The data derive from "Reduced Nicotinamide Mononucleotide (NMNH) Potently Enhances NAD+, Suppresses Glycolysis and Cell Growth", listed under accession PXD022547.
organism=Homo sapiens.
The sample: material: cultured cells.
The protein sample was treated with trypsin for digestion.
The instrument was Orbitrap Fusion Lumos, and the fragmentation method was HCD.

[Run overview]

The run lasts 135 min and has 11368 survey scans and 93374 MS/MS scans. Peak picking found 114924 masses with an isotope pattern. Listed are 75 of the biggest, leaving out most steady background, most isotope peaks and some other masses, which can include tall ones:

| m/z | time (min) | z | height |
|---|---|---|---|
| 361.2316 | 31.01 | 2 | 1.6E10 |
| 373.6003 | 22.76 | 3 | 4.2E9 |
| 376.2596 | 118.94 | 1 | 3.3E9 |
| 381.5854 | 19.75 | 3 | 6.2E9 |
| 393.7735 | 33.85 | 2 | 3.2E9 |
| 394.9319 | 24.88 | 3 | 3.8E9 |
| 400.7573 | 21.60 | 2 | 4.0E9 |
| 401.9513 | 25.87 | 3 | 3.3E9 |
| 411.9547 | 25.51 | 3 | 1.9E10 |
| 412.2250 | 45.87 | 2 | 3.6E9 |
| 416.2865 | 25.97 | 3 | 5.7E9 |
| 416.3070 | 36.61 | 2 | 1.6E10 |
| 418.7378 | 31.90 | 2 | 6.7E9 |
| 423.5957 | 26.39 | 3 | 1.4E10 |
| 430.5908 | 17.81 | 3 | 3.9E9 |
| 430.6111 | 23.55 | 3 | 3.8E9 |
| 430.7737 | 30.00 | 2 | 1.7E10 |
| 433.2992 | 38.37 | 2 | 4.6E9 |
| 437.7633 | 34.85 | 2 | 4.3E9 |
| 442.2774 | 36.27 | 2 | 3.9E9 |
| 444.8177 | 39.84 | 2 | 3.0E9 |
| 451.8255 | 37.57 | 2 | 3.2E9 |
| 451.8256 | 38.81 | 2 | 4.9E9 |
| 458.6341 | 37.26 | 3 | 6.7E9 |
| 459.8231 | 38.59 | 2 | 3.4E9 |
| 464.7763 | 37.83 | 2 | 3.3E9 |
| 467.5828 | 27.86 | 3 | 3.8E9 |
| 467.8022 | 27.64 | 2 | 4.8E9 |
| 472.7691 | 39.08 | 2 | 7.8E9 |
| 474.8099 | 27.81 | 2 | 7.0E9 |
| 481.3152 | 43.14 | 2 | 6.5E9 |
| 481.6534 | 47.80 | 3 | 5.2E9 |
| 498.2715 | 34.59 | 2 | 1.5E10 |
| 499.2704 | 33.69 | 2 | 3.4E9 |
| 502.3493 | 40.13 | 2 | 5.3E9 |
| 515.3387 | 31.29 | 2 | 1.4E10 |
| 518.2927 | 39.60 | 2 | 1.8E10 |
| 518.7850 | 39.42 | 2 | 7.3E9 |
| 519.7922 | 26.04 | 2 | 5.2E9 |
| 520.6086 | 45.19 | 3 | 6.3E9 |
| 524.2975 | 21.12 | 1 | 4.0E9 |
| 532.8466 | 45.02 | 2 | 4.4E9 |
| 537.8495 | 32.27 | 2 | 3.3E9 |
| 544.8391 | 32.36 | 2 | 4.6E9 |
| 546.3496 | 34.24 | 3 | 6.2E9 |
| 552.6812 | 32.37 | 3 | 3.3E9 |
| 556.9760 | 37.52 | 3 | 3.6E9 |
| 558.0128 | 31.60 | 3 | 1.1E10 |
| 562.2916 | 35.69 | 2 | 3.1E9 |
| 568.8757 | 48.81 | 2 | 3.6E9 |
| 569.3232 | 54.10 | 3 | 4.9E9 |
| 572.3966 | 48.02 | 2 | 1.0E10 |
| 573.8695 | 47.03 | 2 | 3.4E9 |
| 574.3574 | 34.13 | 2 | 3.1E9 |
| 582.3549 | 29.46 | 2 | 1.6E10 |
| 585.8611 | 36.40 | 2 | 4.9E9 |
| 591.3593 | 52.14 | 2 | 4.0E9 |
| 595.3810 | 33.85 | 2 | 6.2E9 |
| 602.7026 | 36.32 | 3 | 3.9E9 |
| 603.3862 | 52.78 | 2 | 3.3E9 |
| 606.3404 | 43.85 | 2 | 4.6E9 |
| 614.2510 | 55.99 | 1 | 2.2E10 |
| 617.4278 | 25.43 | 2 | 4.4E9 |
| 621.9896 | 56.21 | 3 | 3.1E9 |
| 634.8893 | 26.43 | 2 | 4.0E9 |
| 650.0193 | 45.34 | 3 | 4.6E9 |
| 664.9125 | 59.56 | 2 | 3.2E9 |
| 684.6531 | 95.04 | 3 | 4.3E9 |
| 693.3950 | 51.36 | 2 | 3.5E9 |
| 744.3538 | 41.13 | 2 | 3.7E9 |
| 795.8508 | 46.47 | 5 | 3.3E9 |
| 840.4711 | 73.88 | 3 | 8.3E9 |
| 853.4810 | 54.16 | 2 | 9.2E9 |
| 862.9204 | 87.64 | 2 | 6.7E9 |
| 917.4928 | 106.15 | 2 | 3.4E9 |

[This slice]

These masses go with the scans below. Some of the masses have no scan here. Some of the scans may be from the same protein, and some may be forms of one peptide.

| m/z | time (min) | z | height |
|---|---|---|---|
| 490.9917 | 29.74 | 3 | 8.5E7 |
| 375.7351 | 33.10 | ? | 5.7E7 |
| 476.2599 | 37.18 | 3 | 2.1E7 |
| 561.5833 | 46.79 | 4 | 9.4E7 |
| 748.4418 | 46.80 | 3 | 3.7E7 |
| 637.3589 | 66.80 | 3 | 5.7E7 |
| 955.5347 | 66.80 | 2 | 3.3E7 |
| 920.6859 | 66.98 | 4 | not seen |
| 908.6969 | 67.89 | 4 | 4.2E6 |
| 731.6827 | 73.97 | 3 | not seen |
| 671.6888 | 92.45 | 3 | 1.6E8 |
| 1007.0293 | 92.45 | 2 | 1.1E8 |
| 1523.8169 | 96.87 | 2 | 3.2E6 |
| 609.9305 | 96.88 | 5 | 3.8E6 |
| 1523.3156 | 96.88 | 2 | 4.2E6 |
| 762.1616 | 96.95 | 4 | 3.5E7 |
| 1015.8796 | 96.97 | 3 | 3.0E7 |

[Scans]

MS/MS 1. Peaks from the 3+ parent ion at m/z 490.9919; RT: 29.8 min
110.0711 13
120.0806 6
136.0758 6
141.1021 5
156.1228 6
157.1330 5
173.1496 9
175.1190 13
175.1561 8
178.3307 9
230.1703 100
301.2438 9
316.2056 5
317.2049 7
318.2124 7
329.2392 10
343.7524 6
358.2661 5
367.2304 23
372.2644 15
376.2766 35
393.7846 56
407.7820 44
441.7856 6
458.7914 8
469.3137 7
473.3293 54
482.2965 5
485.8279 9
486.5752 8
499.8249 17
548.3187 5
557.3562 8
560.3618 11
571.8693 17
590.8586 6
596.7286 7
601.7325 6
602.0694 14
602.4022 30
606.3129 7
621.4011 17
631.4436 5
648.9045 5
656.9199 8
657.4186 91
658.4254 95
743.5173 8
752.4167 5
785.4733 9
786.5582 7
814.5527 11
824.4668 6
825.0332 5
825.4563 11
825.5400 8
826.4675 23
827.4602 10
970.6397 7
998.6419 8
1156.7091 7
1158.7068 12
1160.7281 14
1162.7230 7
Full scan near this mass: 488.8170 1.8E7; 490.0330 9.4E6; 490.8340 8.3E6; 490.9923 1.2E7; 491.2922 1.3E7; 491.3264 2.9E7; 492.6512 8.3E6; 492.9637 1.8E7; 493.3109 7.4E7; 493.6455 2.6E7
Proposed sequence: [TMT6plex]-VK[TMT6plex]GAPSPK[TMT6plex]
Est. probability: 99%
Source protein: Myopalladin (MYPN, Q86TC9)
Peaks accounted for:
110.0711 13 unassigned
120.0806 6 unassigned
136.0758 6 unassigned
141.1021 5 unassigned
156.1228 6 unassigned
157.1330 5 unassigned
173.1496 9 unassigned
175.1190 13 unassigned
175.1561 8 unassigned
178.3307 9 unassigned
230.1703 100 cleaved tag
301.2438 9 a1
316.2056 5 unassigned
317.2049 7 unassigned
318.2124 7 unassigned
329.2392 10 b1
343.7524 6 b2(2+)
358.2661 5 y1-H2O
367.2304 23 unassigned
372.2644 15 b3(2+)
376.2766 35 y1
393.7846 56 unassigned
407.7820 44 b4(2+)
441.7856 6 unassigned
458.7914 8 unassigned
469.3137 7 unassigned
473.3293 54 y2
482.2965 5 unassigned
485.8279 9 unassigned
486.5752 8 unassigned
499.8249 17 b6(2+)
548.3187 5 unassigned
557.3562 8 unassigned
560.3618 11 y3
571.8693 17 y7(2+)
590.8586 6 unassigned
596.7286 7 unassigned
601.7325 6 unassigned
602.0694 14 unassigned
602.4022 30 unassigned
606.3129 7 unassigned
621.4011 17 unassigned
631.4436 5 unassigned
648.9045 5 unassigned
656.9199 8 unassigned
657.4186 91 y4
658.4254 95 unassigned
743.5173 8 b3
752.4167 5 unassigned
785.4733 9 y6
786.5582 7 a4
814.5527 11 b4
824.4668 6 unassigned
825.0332 5 unassigned
825.4563 11 unassigned
825.5400 8 unassigned
826.4675 23 unassigned
827.4602 10 unassigned
970.6397 7 unassigned
998.6419 8 b6
1156.7091 7 unassigned
1158.7068 12 unassigned
1160.7281 14 unassigned
1162.7230 7 unassigned

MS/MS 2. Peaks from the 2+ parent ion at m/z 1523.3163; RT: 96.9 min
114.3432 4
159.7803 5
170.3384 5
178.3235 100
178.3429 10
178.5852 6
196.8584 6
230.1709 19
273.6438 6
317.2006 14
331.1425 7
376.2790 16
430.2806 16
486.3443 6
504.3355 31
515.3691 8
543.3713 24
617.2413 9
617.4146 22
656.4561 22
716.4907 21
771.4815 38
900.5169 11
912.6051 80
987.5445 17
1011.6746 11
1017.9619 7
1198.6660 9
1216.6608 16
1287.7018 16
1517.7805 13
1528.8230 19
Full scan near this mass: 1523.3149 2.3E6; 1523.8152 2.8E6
Proposed sequence: [TMT6plex]-SILIDESTQATEPEC[Carbamidomethyl]MVPVVLGAK[TMT6plex]
Est. probability: 99%
Source protein: Regulator of nonsense transcripts 1 (UPF1, Q92900)
Peaks accounted for:
114.3432 4 unassigned
159.7803 5 unassigned
170.3384 5 unassigned
178.3235 100 unassigned
178.3429 10 unassigned
178.5852 6 unassigned
196.8584 6 unassigned
230.1709 19 cleaved tag
273.6438 6 unassigned
317.2006 14 b1
331.1425 7 unassigned
376.2790 16 y1
430.2806 16 b2
486.3443 6 unassigned
504.3355 31 y3
515.3691 8 a3
543.3713 24 b3
617.2413 9 int(PEC[Carbamidomethyl]MV)
617.4146 22 y4
656.4561 22 b4
716.4907 21 y5
771.4815 38 b5
900.5169 11 b6
912.6051 80 y7
987.5445 17 b7
1011.6746 11 y8
1017.9619 7 unassigned
1198.6660 9 b9-H2O
1216.6608 16 b9
1287.7018 16 b10
1517.7805 13 b12
1528.8230 19 y12

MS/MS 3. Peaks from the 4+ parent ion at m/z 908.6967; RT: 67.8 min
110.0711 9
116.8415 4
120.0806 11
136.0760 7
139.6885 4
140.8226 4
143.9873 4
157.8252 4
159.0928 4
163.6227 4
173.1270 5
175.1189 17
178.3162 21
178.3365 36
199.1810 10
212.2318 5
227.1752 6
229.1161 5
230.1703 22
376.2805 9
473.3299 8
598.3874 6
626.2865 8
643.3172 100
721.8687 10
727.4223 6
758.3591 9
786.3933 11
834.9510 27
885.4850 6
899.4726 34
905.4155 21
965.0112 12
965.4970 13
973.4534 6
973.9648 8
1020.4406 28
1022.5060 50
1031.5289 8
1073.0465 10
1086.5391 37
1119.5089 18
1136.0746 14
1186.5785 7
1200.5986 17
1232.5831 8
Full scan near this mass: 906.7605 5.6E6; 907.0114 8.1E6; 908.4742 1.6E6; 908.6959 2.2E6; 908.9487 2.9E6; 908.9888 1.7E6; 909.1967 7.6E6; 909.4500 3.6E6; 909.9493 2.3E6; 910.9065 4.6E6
Proposed sequence: LLPERK[TMT6plex]EVEETDEMDQVELVDFDPNQER
Est. probability: 90%
Source protein: DnaJ homolog subfamily A member 1 (DNAJA1, P31689)
Peaks accounted for:
110.0711 9 unassigned
116.8415 4 unassigned
120.0806 11 imm F
136.0760 7 unassigned
139.6885 4 unassigned
140.8226 4 unassigned
143.9873 4 unassigned
157.8252 4 unassigned
159.0928 4 unassigned
163.6227 4 unassigned
173.1270 5 unassigned
175.1189 17 y1
178.3162 21 unassigned
178.3365 36 unassigned
199.1810 10 a2
212.2318 5 unassigned
227.1752 6 b2
229.1161 5 unassigned
230.1703 22 cleaved tag
376.2805 9 unassigned
473.3299 8 unassigned
598.3874 6 unassigned
626.2865 8 y5-NH3
643.3172 100 y5
721.8687 10 unassigned
727.4223 6 unassigned
758.3591 9 unassigned
786.3933 11 unassigned
834.9510 27 b12(2+)
885.4850 6 unassigned
899.4726 34 b13(2+)
905.4155 21 y7
965.0112 12 b14(2+)
965.4970 13 unassigned
973.4534 6 unassigned
973.9648 8 unassigned
1020.4406 28 y8
1022.5060 50 b15(2+)
1031.5289 8 unassigned
1073.0465 10 unassigned
1086.5391 37 b16(2+)
1119.5089 18 y9
1136.0746 14 b17(2+)
1186.5785 7 unassigned
1200.5986 17 b18(2+)
1232.5831 8 y10

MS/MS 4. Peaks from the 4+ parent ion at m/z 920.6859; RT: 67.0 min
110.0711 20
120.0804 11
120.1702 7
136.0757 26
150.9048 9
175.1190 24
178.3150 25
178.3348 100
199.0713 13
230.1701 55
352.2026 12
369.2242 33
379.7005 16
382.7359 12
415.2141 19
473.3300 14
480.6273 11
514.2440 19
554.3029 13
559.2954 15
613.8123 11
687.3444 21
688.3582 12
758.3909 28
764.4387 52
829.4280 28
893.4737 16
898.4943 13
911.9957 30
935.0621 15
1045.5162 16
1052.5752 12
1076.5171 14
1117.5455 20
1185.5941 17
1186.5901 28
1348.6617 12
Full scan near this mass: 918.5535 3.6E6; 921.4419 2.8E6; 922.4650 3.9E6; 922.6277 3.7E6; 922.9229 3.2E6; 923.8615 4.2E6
Proposed sequence: [TMT6plex]-EAEQAASEAAGGDTTPGSSPSSLYYEEPLGQPPR via the M+1 peak
Est. probability: 90%
Source protein: Myopalladin (MYPN, Q86TC9)
Peaks accounted for:
110.0711 20 unassigned
120.0804 11 unassigned
120.1702 7 unassigned
136.0757 26 imm Y
150.9048 9 unassigned
175.1190 24 y1
178.3150 25 unassigned
178.3348 100 unassigned
199.0713 13 unassigned
230.1701 55 cleaved tag
352.2026 12 y3-NH3
369.2242 33 y3
379.7005 16 unassigned
382.7359 12 unassigned
415.2141 19 unassigned
473.3300 14 unassigned
480.6273 11 unassigned
514.2440 19 unassigned
554.3029 13 y5
559.2954 15 b3
613.8123 11 unassigned
687.3444 21 b4
688.3582 12 unassigned
758.3909 28 b5
764.4387 52 y7
829.4280 28 b6
893.4737 16 y8
898.4943 13 unassigned
911.9957 30 unassigned
935.0621 15 unassigned
1045.5162 16 b8
1052.5752 12 unassigned
1076.5171 14 unassigned
1117.5455 20 unassigned
1185.5941 17 y10
1186.5901 28 y10 M+1
1348.6617 12 y11

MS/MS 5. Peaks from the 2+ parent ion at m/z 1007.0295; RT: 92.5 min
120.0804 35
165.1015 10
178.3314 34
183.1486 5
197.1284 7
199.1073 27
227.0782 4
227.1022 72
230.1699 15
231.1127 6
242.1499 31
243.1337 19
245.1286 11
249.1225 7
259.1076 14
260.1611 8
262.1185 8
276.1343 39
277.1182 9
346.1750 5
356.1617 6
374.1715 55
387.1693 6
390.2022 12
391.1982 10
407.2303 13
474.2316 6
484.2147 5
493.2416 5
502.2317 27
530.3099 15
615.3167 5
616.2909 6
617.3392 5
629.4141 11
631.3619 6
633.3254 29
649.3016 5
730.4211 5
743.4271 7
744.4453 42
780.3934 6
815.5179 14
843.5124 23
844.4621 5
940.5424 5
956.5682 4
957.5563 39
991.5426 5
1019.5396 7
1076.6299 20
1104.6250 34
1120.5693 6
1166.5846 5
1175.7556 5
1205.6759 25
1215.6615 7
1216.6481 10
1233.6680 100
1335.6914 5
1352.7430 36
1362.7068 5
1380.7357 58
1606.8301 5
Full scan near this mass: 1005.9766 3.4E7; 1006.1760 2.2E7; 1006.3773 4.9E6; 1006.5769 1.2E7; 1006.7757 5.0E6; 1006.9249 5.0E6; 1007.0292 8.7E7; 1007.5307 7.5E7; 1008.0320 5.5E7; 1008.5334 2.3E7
Proposed sequence: LTGK[TMT6plex]DVNFEFPEFQL
Est. probability: 99%
Source protein: Small ribosomal subunit protein eS7 (RPS7, P62081)
Peaks accounted for:
120.0804 35 imm F
165.1015 10 unassigned
178.3314 34 unassigned
183.1486 5 unassigned
197.1284 7 b2-H2O
199.1073 27 int(PE-CO)
227.0782 4 unassigned
227.1022 72 int(PE)
230.1699 15 cleaved tag
231.1127 6 unassigned
242.1499 31 y2-H2O
243.1337 19 y2-NH3
245.1286 11 int(FP)
249.1225 7 int(FE-CO)
259.1076 14 int(FE-H2O)
260.1611 8 y2
262.1185 8 int(NF)
276.1343 39 int(FQ)
277.1182 9 int(FE)
346.1750 5 unassigned
356.1617 6 int(EFP-H2O)
374.1715 55 int(EFP)
387.1693 6 unassigned
390.2022 12 y3-NH3
391.1982 10 unassigned
407.2303 13 y3
474.2316 6 unassigned
484.2147 5 unassigned
493.2416 5 unassigned
502.2317 27 int(PEFQ)
530.3099 15 int(GK[TMT6plex]D)
615.3167 5 y5-H2O
616.2909 6 unassigned
617.3392 5 b9(2+)
629.4141 11 b4
631.3619 6 int(TGK[TMT6plex]D)
633.3254 29 y5
649.3016 5 unassigned
730.4211 5 unassigned
743.4271 7 unassigned
744.4453 42 b5
780.3934 6 y6
815.5179 14 a6
843.5124 23 b6
844.4621 5 unassigned
940.5424 5 unassigned
956.5682 4 unassigned
957.5563 39 b7
991.5426 5 unassigned
1019.5396 7 unassigned
1076.6299 20 a8
1104.6250 34 b8
1120.5693 6 unassigned
1166.5846 5 unassigned
1175.7556 5 unassigned
1205.6759 25 a9
1215.6615 7 b9-H2O
1216.6481 10 b9-NH3
1233.6680 100 b9
1335.6914 5 unassigned
1352.7430 36 a10
1362.7068 5 unassigned
1380.7357 58 b10
1606.8301 5 b12

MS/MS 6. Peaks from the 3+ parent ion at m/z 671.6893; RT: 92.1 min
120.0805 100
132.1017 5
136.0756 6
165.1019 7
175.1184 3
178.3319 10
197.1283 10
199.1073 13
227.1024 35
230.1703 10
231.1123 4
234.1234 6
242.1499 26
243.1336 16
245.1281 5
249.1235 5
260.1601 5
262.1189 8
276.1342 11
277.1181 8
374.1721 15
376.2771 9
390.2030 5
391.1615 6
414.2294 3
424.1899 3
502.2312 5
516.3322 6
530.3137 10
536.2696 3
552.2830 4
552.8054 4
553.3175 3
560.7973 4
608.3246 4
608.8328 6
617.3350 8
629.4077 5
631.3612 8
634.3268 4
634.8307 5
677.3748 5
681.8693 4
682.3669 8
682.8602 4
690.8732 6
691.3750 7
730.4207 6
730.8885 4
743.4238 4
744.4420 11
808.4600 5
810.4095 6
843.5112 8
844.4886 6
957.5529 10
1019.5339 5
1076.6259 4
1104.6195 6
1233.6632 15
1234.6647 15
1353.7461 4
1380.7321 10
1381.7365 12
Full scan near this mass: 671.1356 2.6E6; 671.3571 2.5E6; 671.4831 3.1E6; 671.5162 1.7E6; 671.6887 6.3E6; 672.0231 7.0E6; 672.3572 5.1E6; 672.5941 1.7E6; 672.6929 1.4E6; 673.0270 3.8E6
The same neutral mass as scan 5, in a different charge state and at about the same time. Recurring here: that scan's b5, b6, b7, b8, b9, b9(2+), b10 and y2.
Proposed sequence: LTGK[TMT6plex]DVNFEFPEFQL
Est. probability: 99%
Source protein: Small ribosomal subunit protein eS7 (RPS7, P62081)
Peaks accounted for:
120.0805 100 imm F
132.1017 5 y1
136.0756 6 unassigned
165.1019 7 unassigned
175.1184 3 unassigned
178.3319 10 unassigned
197.1283 10 b2-H2O
199.1073 13 int(PE-CO)
227.1024 35 int(PE)
230.1703 10 cleaved tag
231.1123 4 unassigned
234.1234 6 int(NF-CO)
242.1499 26 y2-H2O
243.1336 16 y2-NH3
245.1281 5 int(FP)
249.1235 5 int(FE-CO)
260.1601 5 y2
262.1189 8 int(NF)
276.1342 11 int(FQ)
277.1181 8 int(FE)
374.1721 15 int(EFP)
376.2771 9 unassigned
390.2030 5 y3-NH3
391.1615 6 int(NFE)
414.2294 3 unassigned
424.1899 3 unassigned
502.2312 5 int(PEFQ)
516.3322 6 int(TGK[TMT6plex])
530.3137 10 int(GK[TMT6plex]D)
536.2696 3 y4
552.2830 4 unassigned
552.8054 4 unassigned
553.3175 3 unassigned
560.7973 4 unassigned
608.3246 4 b9-H2O(2+)
608.8328 6 unassigned
617.3350 8 b9(2+)
629.4077 5 unassigned
631.3612 8 int(TGK[TMT6plex]D)
634.3268 4 unassigned
634.8307 5 unassigned
677.3748 5 unassigned
681.8693 4 b10-H2O(2+)
682.3669 8 unassigned
682.8602 4 unassigned
690.8732 6 b10(2+)
691.3750 7 b10(2+) M+1
730.4207 6 unassigned
730.8885 4 b11-NH3(2+)
743.4238 4 unassigned
744.4420 11 b5
808.4600 5 unassigned
810.4095 6 unassigned
843.5112 8 b6
844.4886 6 unassigned
957.5529 10 b7
1019.5339 5 unassigned
1076.6259 4 a8
1104.6195 6 b8
1233.6632 15 b9
1234.6647 15 b9 M+1
1353.7461 4 unassigned
1380.7321 10 b10
1381.7365 12 b10 M+1

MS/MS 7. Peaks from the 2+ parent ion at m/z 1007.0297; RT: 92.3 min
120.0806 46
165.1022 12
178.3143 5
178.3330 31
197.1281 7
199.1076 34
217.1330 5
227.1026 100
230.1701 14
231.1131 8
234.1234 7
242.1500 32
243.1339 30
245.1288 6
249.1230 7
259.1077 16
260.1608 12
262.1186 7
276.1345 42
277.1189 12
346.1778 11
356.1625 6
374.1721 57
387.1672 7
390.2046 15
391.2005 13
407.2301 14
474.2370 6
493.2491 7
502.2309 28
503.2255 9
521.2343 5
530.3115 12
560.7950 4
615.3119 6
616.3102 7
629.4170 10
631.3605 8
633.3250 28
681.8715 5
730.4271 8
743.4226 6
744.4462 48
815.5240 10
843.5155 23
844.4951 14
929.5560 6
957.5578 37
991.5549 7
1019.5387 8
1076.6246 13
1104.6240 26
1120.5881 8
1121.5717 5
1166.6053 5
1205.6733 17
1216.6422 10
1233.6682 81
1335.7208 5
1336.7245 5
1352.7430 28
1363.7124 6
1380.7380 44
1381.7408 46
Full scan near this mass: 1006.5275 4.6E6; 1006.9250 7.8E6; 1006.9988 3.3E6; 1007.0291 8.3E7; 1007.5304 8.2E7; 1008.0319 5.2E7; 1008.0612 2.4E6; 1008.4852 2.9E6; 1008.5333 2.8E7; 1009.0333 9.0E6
Same precursor as scan 5 and at about the same time. Recurring here: scan 5's b6, b7, b8, b9, b10, y2, y3 and y5.
Proposed sequence: LTGK[TMT6plex]DVNFEFPEFQL
Est. probability: 99%
Source protein: Small ribosomal subunit protein eS7 (RPS7, P62081)
Peaks accounted for:
120.0806 46 imm F
165.1022 12 unassigned
178.3143 5 unassigned
178.3330 31 unassigned
197.1281 7 b2-H2O
199.1076 34 unassigned
217.1330 5 unassigned
227.1026 100 unassigned
230.1701 14 cleaved tag
231.1131 8 unassigned
234.1234 7 unassigned
242.1500 32 y2-H2O
243.1339 30 y2-NH3
245.1288 6 unassigned
249.1230 7 unassigned
259.1077 16 unassigned
260.1608 12 y2
262.1186 7 unassigned
276.1345 42 unassigned
277.1189 12 unassigned
346.1778 11 unassigned
356.1625 6 int(EFP-H2O)
374.1721 57 int(EFP)
387.1672 7 unassigned
390.2046 15 y3-NH3
391.2005 13 unassigned
407.2301 14 y3
474.2370 6 unassigned
493.2491 7 unassigned
502.2309 28 int(PEFQ)
503.2255 9 unassigned
521.2343 5 unassigned
530.3115 12 int(GK[TMT6plex]D)
560.7950 4 unassigned
615.3119 6 y5-H2O
616.3102 7 unassigned
629.4170 10 b4
631.3605 8 int(TGK[TMT6plex]D)
633.3250 28 y5
681.8715 5 b10-H2O(2+)
730.4271 8 unassigned
743.4226 6 unassigned
744.4462 48 b5
815.5240 10 a6
843.5155 23 b6
844.4951 14 unassigned
929.5560 6 unassigned
957.5578 37 b7
991.5549 7 unassigned
1019.5387 8 unassigned
1076.6246 13 a8
1104.6240 26 b8
1120.5881 8 unassigned
1121.5717 5 unassigned
1166.6053 5 unassigned
1205.6733 17 a9
1216.6422 10 b9-NH3
1233.6682 81 b9
1335.7208 5 unassigned
1336.7245 5 unassigned
1352.7430 28 a10
1363.7124 6 b10-NH3
1380.7380 44 b10
1381.7408 46 b10 M+1

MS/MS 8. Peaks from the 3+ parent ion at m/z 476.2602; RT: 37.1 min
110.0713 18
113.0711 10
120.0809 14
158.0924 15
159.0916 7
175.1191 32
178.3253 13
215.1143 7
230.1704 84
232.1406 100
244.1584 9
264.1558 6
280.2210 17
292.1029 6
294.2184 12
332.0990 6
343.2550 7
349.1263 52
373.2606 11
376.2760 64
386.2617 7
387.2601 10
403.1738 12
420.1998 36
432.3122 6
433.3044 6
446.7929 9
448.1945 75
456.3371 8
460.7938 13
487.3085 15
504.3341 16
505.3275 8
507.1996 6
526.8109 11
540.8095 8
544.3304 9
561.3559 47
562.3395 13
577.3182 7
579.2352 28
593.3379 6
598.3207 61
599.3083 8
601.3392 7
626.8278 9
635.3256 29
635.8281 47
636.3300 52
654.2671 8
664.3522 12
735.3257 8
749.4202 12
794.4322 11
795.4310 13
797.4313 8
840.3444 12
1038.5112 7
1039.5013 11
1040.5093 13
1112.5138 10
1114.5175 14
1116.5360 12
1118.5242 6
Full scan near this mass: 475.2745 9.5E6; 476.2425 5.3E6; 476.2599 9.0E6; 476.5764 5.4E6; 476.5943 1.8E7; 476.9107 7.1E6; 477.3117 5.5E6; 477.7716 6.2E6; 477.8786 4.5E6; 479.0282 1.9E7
Proposed sequence: [TMT6plex]-K[TMT6plex]WFC[Carbamidomethyl]N[Deamidated]GR
Est. probability: 99%
Source protein: Regulator of nonsense transcripts 1 (UPF1, Q92900)
Peaks accounted for:
110.0713 18 unassigned
113.0711 10 unassigned
120.0809 14 imm F
158.0924 15 y1-NH3
159.0916 7 imm W
175.1191 32 y1
178.3253 13 unassigned
215.1143 7 y2-NH3
230.1704 84 cleaved tag
232.1406 100 y2
244.1584 9 unassigned
264.1558 6 unassigned
280.2210 17 unassigned
292.1029 6 unassigned
294.2184 12 b1(2+)
332.0990 6 unassigned
343.2550 7 unassigned
349.1263 52 unassigned
373.2606 11 unassigned
376.2760 64 unassigned
386.2617 7 unassigned
387.2601 10 b2(2+)
403.1738 12 unassigned
420.1998 36 unassigned
432.3122 6 unassigned
433.3044 6 unassigned
446.7929 9 unassigned
448.1945 75 unassigned
456.3371 8 unassigned
460.7938 13 b3(2+)
487.3085 15 unassigned
504.3341 16 unassigned
505.3275 8 unassigned
507.1996 6 y4
526.8109 11 unassigned
540.8095 8 b4(2+)
544.3304 9 unassigned
561.3559 47 unassigned
562.3395 13 unassigned
577.3182 7 unassigned
579.2352 28 unassigned
593.3379 6 unassigned
598.3207 61 b5(2+)
599.3083 8 unassigned
601.3392 7 unassigned
626.8278 9 b6(2+)
635.3256 29 unassigned
635.8281 47 unassigned
636.3300 52 unassigned
654.2671 8 y5
664.3522 12 unassigned
735.3257 8 unassigned
749.4202 12 unassigned
794.4322 11 unassigned
795.4310 13 unassigned
797.4313 8 unassigned
840.3444 12 y6
1038.5112 7 unassigned
1039.5013 11 unassigned
1040.5093 13 unassigned
1112.5138 10 unassigned
1114.5175 14 unassigned
1116.5360 12 unassigned
1118.5242 6 unassigned

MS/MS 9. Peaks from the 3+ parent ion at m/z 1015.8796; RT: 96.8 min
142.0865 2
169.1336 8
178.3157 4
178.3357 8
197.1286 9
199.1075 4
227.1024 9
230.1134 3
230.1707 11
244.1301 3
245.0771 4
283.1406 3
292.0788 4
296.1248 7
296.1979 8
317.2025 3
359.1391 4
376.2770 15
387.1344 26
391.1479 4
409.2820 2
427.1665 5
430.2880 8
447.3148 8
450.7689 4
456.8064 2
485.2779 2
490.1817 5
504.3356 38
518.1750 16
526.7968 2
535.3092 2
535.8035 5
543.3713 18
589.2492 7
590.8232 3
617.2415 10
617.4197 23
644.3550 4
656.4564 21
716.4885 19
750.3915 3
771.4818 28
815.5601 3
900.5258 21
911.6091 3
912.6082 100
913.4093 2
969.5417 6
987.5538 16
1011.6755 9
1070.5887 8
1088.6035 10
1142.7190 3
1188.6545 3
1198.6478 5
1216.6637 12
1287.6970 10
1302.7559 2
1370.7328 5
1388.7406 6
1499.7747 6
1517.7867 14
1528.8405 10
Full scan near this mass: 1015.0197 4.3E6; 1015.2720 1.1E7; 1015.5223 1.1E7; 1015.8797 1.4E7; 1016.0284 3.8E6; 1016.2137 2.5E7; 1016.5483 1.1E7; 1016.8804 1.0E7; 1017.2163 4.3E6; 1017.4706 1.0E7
Same neutral mass as scan 2, at another charge and at about the same time. Recurring here: that scan's b12, y1, y3, y4, y5, y7, y8 and y12.
Proposed sequence: [TMT6plex]-SILIDESTQATEPEC[Carbamidomethyl]MVPVVLGAK[TMT6plex]
Est. probability: 99%
Source protein: Regulator of nonsense transcripts 1 (UPF1, Q92900)
Peaks accounted for:
142.0865 2 unassigned
169.1336 8 int(VP-CO)
178.3157 4 unassigned
178.3357 8 unassigned
197.1286 9 int(VP)
199.1075 4 int(EP-CO)
227.1024 9 int(EP)
230.1134 3 int(TQ)
230.1707 11 cleaved tag
244.1301 3 unassigned
245.0771 4 int(DE)
283.1406 3 unassigned
292.0788 4 int(C[Carbamidomethyl]M)
296.1248 7 unassigned
296.1979 8 int(VPV)
317.2025 3 b1
359.1391 4 unassigned
376.2770 15 y1
387.1344 26 int(PEC[Carbamidomethyl])
391.1479 4 int(C[Carbamidomethyl]MV)
409.2820 2 int(PVVL)
427.1665 5 unassigned
430.2880 8 b2
447.3148 8 y2
450.7689 4 unassigned
456.8064 2 y7(2+)
485.2779 2 unassigned
490.1817 5 unassigned
504.3356 38 y3
518.1750 16 int(PEC[Carbamidomethyl]M)
526.7968 2 unassigned
535.3092 2 unassigned
535.8035 5 unassigned
543.3713 18 b3
589.2492 7 unassigned
590.8232 3 unassigned
617.2415 10 int(PEC[Carbamidomethyl]MV)
617.4197 23 y4
644.3550 4 unassigned
656.4564 21 b4
716.4885 19 y5
750.3915 3 unassigned
771.4818 28 b5
815.5601 3 y6
900.5258 21 b6
911.6091 3 unassigned
912.6082 100 y7
913.4093 2 unassigned
969.5417 6 b7-H2O
987.5538 16 b7
1011.6755 9 y8
1070.5887 8 b8-H2O
1088.6035 10 b8
1142.7190 3 y9
1188.6545 3 unassigned
1198.6478 5 b9-H2O
1216.6637 12 b9
1287.6970 10 b10
1302.7559 2 y10
1370.7328 5 b11-H2O
1388.7406 6 b11
1499.7747 6 b12-H2O
1517.7867 14 b12
1528.8405 10 y12

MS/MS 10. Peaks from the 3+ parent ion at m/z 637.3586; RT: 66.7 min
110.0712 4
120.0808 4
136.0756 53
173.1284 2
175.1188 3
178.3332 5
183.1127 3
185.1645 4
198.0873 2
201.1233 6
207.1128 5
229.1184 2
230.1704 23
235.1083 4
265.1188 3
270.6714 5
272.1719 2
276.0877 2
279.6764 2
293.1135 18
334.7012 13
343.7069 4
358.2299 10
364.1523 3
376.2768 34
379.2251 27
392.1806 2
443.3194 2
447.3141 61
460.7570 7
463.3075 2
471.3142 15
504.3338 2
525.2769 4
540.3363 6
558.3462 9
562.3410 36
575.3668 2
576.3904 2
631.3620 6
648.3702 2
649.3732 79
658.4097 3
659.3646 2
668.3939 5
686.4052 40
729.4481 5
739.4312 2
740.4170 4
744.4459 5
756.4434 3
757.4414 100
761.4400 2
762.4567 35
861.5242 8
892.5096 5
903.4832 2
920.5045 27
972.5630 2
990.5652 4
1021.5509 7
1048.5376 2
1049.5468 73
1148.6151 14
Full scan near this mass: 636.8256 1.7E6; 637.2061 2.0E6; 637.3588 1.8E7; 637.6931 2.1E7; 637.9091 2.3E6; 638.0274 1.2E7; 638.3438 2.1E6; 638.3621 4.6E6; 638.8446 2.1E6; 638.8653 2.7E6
Proposed sequence: [TMT6plex]-QISQAYEVLSDAK[TMT6plex]
Est. probability: 99%
Source protein: DnaJ homolog subfamily A member 1 (DNAJA1, P31689)
Peaks accounted for:
110.0712 4 unassigned
120.0808 4 unassigned
136.0756 53 imm Y
173.1284 2 int(IS-CO)
175.1188 3 unassigned
178.3332 5 unassigned
183.1127 3 int(IS-H2O)
185.1645 4 unassigned
198.0873 2 unassigned
201.1233 6 int(IS)
207.1128 5 int(AY-CO)
229.1184 2 int(EV)
230.1704 23 cleaved tag
235.1083 4 int(AY)
265.1188 3 int(YE-CO)
270.6714 5 unassigned
272.1719 2 unassigned
276.0877 2 unassigned
279.6764 2 unassigned
293.1135 18 int(YE)
334.7012 13 unassigned
343.7069 4 unassigned
358.2299 10 b1
364.1523 3 int(AYE)
376.2768 34 y1
379.2251 27 unassigned
392.1806 2 int(YEV)
443.3194 2 a2
447.3141 61 y2
460.7570 7 unassigned
463.3075 2 unassigned
471.3142 15 b2
504.3338 2 unassigned
525.2769 4 unassigned
540.3363 6 b3-H2O
558.3462 9 b3
562.3410 36 y3
575.3668 2 unassigned
576.3904 2 unassigned
631.3620 6 precursor-H2O(3+)
648.3702 2 unassigned
649.3732 79 y4
658.4097 3 a4
659.3646 2 unassigned
668.3939 5 b4-H2O
686.4052 40 b4
729.4481 5 a5
739.4312 2 b5-H2O
740.4170 4 b5-NH3
744.4459 5 y5-H2O
756.4434 3 unassigned
757.4414 100 b5
761.4400 2 unassigned
762.4567 35 y5
861.5242 8 y6
892.5096 5 a6
903.4832 2 b6-NH3
920.5045 27 b6
972.5630 2 y7-H2O
990.5652 4 y7
1021.5509 7 a7
1048.5376 2 unassigned
1049.5468 73 b7
1148.6151 14 b8

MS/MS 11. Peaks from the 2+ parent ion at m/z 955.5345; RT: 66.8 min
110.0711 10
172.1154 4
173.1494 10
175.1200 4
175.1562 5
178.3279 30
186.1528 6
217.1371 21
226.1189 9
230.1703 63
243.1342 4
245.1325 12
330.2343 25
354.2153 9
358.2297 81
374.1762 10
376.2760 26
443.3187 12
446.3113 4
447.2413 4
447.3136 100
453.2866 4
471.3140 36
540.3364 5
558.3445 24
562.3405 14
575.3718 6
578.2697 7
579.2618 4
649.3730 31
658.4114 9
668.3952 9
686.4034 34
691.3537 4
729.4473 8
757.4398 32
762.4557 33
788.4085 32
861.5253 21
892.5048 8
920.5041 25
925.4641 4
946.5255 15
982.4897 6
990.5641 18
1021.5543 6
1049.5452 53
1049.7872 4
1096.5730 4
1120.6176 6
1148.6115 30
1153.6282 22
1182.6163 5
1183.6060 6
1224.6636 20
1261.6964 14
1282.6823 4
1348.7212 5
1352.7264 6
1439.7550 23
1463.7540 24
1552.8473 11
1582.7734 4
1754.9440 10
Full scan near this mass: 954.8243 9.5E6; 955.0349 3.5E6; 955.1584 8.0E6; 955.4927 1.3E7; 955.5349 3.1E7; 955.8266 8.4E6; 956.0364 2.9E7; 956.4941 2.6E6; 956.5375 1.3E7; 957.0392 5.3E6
The same neutral mass as scan 10, in a different charge state and at about the same time. The peaks in common include that scan's b8, y1, y2, y3, y4, y5, y6 and y7.
Proposed sequence: [TMT6plex]-QISQAYEVLSDAK[TMT6plex]
Est. probability: 99%
Source protein: DnaJ homolog subfamily A member 1 (DNAJA1, P31689)
Peaks accounted for:
110.0711 10 unassigned
172.1154 4 unassigned
173.1494 10 unassigned
175.1200 4 unassigned
175.1562 5 unassigned
178.3279 30 unassigned
186.1528 6 unassigned
217.1371 21 unassigned
226.1189 9 unassigned
230.1703 63 cleaved tag
243.1342 4 unassigned
245.1325 12 unassigned
330.2343 25 a1
354.2153 9 unassigned
358.2297 81 b1
374.1762 10 unassigned
376.2760 26 y1
443.3187 12 a2
446.3113 4 unassigned
447.2413 4 unassigned
447.3136 100 y2
453.2866 4 unassigned
471.3140 36 b2
540.3364 5 b3-H2O
558.3445 24 b3
562.3405 14 y3
575.3718 6 unassigned
578.2697 7 unassigned
579.2618 4 unassigned
649.3730 31 y4
658.4114 9 a4
668.3952 9 b4-H2O
686.4034 34 b4
691.3537 4 unassigned
729.4473 8 a5
757.4398 32 b5
762.4557 33 y5
788.4085 32 unassigned
861.5253 21 y6
892.5048 8 a6
920.5041 25 b6
925.4641 4 unassigned
946.5255 15 precursor-H2O(2+)
982.4897 6 unassigned
990.5641 18 y7
1021.5543 6 a7
1049.5452 53 b7
1049.7872 4 unassigned
1096.5730 4 unassigned
1120.6176 6 a8
1148.6115 30 b8
1153.6282 22 y8
1182.6163 5 unassigned
1183.6060 6 unassigned
1224.6636 20 y9
1261.6964 14 b9
1282.6823 4 unassigned
1348.7212 5 b10
1352.7264 6 y10
1439.7550 23 y11
1463.7540 24 b11
1552.8473 11 y12
1582.7734 4 unassigned
1754.9440 10 unassigned

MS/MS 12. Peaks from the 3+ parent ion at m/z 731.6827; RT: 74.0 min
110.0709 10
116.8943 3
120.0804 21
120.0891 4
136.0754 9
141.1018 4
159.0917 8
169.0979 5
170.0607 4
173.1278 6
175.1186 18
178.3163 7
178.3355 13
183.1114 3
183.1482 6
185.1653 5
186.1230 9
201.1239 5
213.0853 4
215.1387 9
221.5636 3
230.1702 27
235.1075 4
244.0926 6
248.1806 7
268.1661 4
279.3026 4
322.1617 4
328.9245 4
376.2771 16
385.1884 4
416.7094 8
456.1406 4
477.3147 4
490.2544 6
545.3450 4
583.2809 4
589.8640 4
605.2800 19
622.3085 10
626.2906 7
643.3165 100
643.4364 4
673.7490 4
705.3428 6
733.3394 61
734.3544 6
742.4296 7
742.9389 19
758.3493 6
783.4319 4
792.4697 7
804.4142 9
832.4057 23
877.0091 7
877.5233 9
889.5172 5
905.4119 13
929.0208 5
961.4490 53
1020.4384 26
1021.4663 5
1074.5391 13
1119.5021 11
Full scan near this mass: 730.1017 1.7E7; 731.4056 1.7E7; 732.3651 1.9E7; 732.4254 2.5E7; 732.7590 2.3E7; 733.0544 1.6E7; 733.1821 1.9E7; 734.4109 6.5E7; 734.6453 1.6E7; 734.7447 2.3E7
Compared with scan 3, the neutral mass is about 1438.73 Da lighter. Shared peaks include that scan's y1, y5, y7, y8 and y9.
Proposed sequence: [TMT6plex]-EMDQVELVDFDPNQER
Est. probability: 99%
Source protein: DnaJ homolog subfamily A member 1 (DNAJA1, P31689)
Peaks accounted for:
110.0709 10 unassigned
116.8943 3 unassigned
120.0804 21 imm F
120.0891 4 unassigned
136.0754 9 unassigned
141.1018 4 unassigned
159.0917 8 unassigned
169.0979 5 unassigned
170.0607 4 unassigned
173.1278 6 unassigned
175.1186 18 y1
178.3163 7 unassigned
178.3355 13 unassigned
183.1114 3 unassigned
183.1482 6 unassigned
185.1653 5 unassigned
186.1230 9 unassigned
201.1239 5 unassigned
213.0853 4 int(DP)
215.1387 9 unassigned
221.5636 3 unassigned
230.1702 27 cleaved tag
235.1075 4 unassigned
244.0926 6 int(DQ)
248.1806 7 unassigned
268.1661 4 unassigned
279.3026 4 unassigned
322.1617 4 y5(2+)
328.9245 4 unassigned
376.2771 16 unassigned
385.1884 4 unassigned
416.7094 8 unassigned
456.1406 4 unassigned
477.3147 4 unassigned
490.2544 6 b2
545.3450 4 unassigned
583.2809 4 unassigned
589.8640 4 unassigned
605.2800 19 b3
622.3085 10 unassigned
626.2906 7 y5-NH3
643.3165 100 y5
643.4364 4 unassigned
673.7490 4 unassigned
705.3428 6 a4
733.3394 61 b4
734.3544 6 unassigned
742.4296 7 unassigned
742.9389 19 unassigned
758.3493 6 y6
783.4319 4 unassigned
792.4697 7 unassigned
804.4142 9 a5
832.4057 23 b5
877.0091 7 unassigned
877.5233 9 unassigned
889.5172 5 unassigned
905.4119 13 y7
929.0208 5 unassigned
961.4490 53 b6
1020.4384 26 y8
1021.4663 5 unassigned
1074.5391 13 b7
1119.5021 11 y9

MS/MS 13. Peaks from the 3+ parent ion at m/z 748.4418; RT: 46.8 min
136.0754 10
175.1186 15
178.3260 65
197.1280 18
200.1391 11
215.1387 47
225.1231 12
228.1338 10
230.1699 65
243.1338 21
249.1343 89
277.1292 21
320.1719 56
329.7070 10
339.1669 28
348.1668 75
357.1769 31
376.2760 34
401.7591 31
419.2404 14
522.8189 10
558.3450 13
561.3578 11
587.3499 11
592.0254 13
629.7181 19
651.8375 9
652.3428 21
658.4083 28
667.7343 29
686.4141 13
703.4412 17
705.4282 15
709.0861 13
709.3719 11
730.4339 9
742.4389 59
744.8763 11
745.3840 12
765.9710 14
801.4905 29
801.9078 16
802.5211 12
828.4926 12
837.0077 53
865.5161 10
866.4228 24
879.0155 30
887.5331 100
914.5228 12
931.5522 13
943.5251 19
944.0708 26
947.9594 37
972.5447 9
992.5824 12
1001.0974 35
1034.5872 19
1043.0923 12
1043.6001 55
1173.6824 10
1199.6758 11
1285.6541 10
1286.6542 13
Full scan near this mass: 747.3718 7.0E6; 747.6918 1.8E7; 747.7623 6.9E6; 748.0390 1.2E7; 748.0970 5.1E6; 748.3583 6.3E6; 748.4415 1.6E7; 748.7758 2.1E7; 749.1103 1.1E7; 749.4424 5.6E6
Proposed sequence: ELNITAAK[TMT6plex]EIEVGGGRK[TMT6plex]
Est. probability: 99%
Source protein: Small ribosomal subunit protein eS7 (RPS7, P62081)
Peaks accounted for:
136.0754 10 unassigned
175.1186 15 unassigned
178.3260 65 unassigned
197.1280 18 unassigned
200.1391 11 int(LN-CO)
215.1387 47 a2
225.1231 12 b2-H2O
228.1338 10 int(LN)
230.1699 65 cleaved tag
243.1338 21 b2
249.1343 89 unassigned
277.1292 21 unassigned
320.1719 56 unassigned
329.7070 10 unassigned
339.1669 28 b3-H2O
348.1668 75 unassigned
357.1769 31 b3
376.2760 34 y1
401.7591 31 y6(2+)
419.2404 14 unassigned
522.8189 10 y8(2+)
558.3450 13 int(AK[TMT6plex]E)
561.3578 11 unassigned
587.3499 11 unassigned
592.0254 13 unassigned
629.7181 19 y14(3+)
651.8375 9 unassigned
652.3428 21 unassigned
658.4083 28 unassigned
667.7343 29 y15(3+)
686.4141 13 y5-NH3
703.4412 17 y5
705.4282 15 y16(3+)
709.0861 13 unassigned
709.3719 11 unassigned
730.4339 9 unassigned
742.4389 59 precursor-H2O(3+)
744.8763 11 unassigned
745.3840 12 unassigned
765.9710 14 y10(2+)
801.4905 29 y11(2+)
801.9078 16 unassigned
802.5211 12 unassigned
828.4926 12 y12-NH3(2+)
837.0077 53 y12(2+)
865.5161 10 unassigned
866.4228 24 unassigned
879.0155 30 y13-NH3(2+)
887.5331 100 y13(2+)
914.5228 12 y7-NH3
931.5522 13 y7
943.5251 19 unassigned
944.0708 26 y14(2+)
947.9594 37 unassigned
972.5447 9 unassigned
992.5824 12 y15-NH3(2+)
1001.0974 35 y15(2+)
1034.5872 19 unassigned
1043.0923 12 unassigned
1043.6001 55 unassigned
1173.6824 10 y9
1199.6758 11 b9
1285.6541 10 unassigned
1286.6542 13 unassigned

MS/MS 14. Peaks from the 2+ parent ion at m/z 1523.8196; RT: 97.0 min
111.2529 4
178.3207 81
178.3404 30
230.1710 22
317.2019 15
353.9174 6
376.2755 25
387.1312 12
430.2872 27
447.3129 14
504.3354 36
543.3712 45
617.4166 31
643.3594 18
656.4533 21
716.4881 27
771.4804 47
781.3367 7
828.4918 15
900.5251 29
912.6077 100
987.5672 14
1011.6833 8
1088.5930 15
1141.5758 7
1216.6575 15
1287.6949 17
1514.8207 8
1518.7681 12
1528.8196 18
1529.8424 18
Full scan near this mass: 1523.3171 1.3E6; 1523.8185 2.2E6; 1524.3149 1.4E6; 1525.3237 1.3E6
Proposed sequence: [TMT6plex]-SILIDESTQATEPEC[Carbamidomethyl]MVPVVLGAK[TMT6plex] via the M+1 peak
Est. probability: 99%
Source protein: Regulator of nonsense transcripts 1 (UPF1, Q92900)
Peaks accounted for:
111.2529 4 unassigned
178.3207 81 unassigned
178.3404 30 unassigned
230.1710 22 cleaved tag
317.2019 15 b1
353.9174 6 unassigned
376.2755 25 y1
387.1312 12 int(PEC[Carbamidomethyl])
430.2872 27 b2
447.3129 14 y2
504.3354 36 y3
543.3712 45 b3
617.4166 31 y4
643.3594 18 unassigned
656.4533 21 b4
716.4881 27 y5
771.4804 47 b5
781.3367 7 unassigned
828.4918 15 unassigned
900.5251 29 b6
912.6077 100 y7
987.5672 14 b7
1011.6833 8 y8
1088.5930 15 b8
1141.5758 7 unassigned
1216.6575 15 b9
1287.6949 17 b10
1514.8207 8 precursor-NH3(2+)
1518.7681 12 unassigned
1528.8196 18 y12
1529.8424 18 unassigned

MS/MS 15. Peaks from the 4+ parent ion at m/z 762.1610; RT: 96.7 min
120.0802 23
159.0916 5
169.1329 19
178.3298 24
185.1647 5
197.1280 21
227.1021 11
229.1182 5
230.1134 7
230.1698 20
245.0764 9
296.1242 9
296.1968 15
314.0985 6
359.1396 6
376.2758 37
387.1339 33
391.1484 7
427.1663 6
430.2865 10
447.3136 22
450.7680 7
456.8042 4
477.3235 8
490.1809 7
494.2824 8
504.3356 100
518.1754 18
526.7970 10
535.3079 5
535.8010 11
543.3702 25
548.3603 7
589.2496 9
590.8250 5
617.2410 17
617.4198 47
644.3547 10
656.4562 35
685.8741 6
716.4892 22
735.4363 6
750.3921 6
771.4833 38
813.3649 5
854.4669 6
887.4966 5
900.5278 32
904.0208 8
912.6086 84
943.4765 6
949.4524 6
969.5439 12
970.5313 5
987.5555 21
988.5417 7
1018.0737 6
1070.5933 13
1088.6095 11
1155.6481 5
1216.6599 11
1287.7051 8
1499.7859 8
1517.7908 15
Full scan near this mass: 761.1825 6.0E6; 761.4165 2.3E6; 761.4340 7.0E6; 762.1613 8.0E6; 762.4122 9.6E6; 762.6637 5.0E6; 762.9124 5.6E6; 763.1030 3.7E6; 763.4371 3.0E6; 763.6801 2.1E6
Same neutral mass as scan 9, in a different charge state and at about the same time. Recurring here: that scan's b12, y1, y2, y3, y4, y5, y7 and y7(2+).
Proposed sequence: [TMT6plex]-SILIDESTQATEPEC[Carbamidomethyl]MVPVVLGAK[TMT6plex]
Est. probability: 99%
Source protein: Regulator of nonsense transcripts 1 (UPF1, Q92900)
Peaks accounted for:
120.0802 23 unassigned
159.0916 5 unassigned
169.1329 19 int(VP-CO)
178.3298 24 unassigned
185.1647 5 unassigned
197.1280 21 int(VP)
227.1021 11 int(EP)
229.1182 5 int(ID)
230.1134 7 int(TQ)
230.1698 20 cleaved tag
245.0764 9 int(DE)
296.1242 9 unassigned
296.1968 15 int(VPV)
314.0985 6 unassigned
359.1396 6 unassigned
376.2758 37 y1
387.1339 33 int(PEC[Carbamidomethyl])
391.1484 7 int(C[Carbamidomethyl]MV)
427.1663 6 unassigned
430.2865 10 b2
447.3136 22 y2
450.7680 7 unassigned
456.8042 4 y7(2+)
477.3235 8 unassigned
490.1809 7 unassigned
494.2824 8 unassigned
504.3356 100 y3
518.1754 18 int(PEC[Carbamidomethyl]M)
526.7970 10 unassigned
535.3079 5 unassigned
535.8010 11 unassigned
543.3702 25 b3
548.3603 7 unassigned
589.2496 9 unassigned
590.8250 5 unassigned
617.2410 17 int(PEC[Carbamidomethyl]MV)
617.4198 47 y4
644.3547 10 unassigned
656.4562 35 b4
685.8741 6 unassigned
716.4892 22 y5
735.4363 6 unassigned
750.3921 6 unassigned
771.4833 38 b5
813.3649 5 unassigned
854.4669 6 unassigned
887.4966 5 unassigned
900.5278 32 b6
904.0208 8 unassigned
912.6086 84 y7
943.4765 6 unassigned
949.4524 6 unassigned
969.5439 12 b7-H2O
970.5313 5 unassigned
987.5555 21 b7
988.5417 7 unassigned
1018.0737 6 unassigned
1070.5933 13 b8-H2O
1088.6095 11 b8
1155.6481 5 unassigned
1216.6599 11 b9
1287.7051 8 b10
1499.7859 8 b12-H2O
1517.7908 15 b12

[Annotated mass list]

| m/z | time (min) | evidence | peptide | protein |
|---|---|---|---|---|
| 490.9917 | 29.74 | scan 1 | [TMT6plex]-VK[TMT6plex]GAPSPK[TMT6plex] | MYPN |
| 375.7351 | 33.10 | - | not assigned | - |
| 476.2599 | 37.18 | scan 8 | [TMT6plex]-K[TMT6plex]WFC[Carbamidomethyl]N[Deamidated]GR | UPF1 |
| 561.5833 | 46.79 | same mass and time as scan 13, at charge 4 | ELNITAAK[TMT6plex]EIEVGGGRK[TMT6plex] | RPS7 |
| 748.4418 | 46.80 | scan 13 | ELNITAAK[TMT6plex]EIEVGGGRK[TMT6plex] | RPS7 |
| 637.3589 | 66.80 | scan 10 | [TMT6plex]-QISQAYEVLSDAK[TMT6plex] | DNAJA1 |
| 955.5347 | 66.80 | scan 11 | [TMT6plex]-QISQAYEVLSDAK[TMT6plex] | DNAJA1 |
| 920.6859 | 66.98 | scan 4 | [TMT6plex]-EAEQAASEAAGGDTTPGSSPSSLYYEEPLGQPPR via the M+1 peak | MYPN |
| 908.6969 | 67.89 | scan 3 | LLPERK[TMT6plex]EVEETDEMDQVELVDFDPNQER | DNAJA1 |
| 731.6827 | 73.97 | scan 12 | [TMT6plex]-EMDQVELVDFDPNQER | DNAJA1 |
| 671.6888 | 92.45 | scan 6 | LTGK[TMT6plex]DVNFEFPEFQL | RPS7 |
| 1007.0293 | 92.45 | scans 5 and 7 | LTGK[TMT6plex]DVNFEFPEFQL | RPS7 |
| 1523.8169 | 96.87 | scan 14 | [TMT6plex]-SILIDESTQATEPEC[Carbamidomethyl]MVPVVLGAK[TMT6plex] via the M+1 peak | UPF1 |
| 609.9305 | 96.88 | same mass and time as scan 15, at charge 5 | [TMT6plex]-SILIDESTQATEPEC[Carbamidomethyl]MVPVVLGAK[TMT6plex] | UPF1 |
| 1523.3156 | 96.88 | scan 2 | [TMT6plex]-SILIDESTQATEPEC[Carbamidomethyl]MVPVVLGAK[TMT6plex] | UPF1 |
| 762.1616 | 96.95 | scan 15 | [TMT6plex]-SILIDESTQATEPEC[Carbamidomethyl]MVPVVLGAK[TMT6plex] | UPF1 |
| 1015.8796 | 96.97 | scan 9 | [TMT6plex]-SILIDESTQATEPEC[Carbamidomethyl]MVPVVLGAK[TMT6plex] | UPF1 |

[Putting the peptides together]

- Scans 1 and 4: 2 peptides of Myopalladin (MYPN, Q86TC9). These scans cover residues 237-270 and 458-465 of its 1320 residues.
- Scans 2, 8, 9, 14 and 15: 2 peptides of Regulator of nonsense transcripts 1 (UPF1, Q92900). These scans cover residues 142-148 and 643-666 of its 1129 residues.
- Scans 3, 10, 11 and 12: 3 peptides of DnaJ homolog subfamily A member 1 (DNAJA1, P31689). These scans cover residues 47-59 and 345-372 of its 397 residues.
- Scans 5, 6, 7 and 13: 2 peptides of Small ribosomal subunit protein eS7 (RPS7, P62081). These scans cover residues 42-58 and 180-194 of its 194 residues.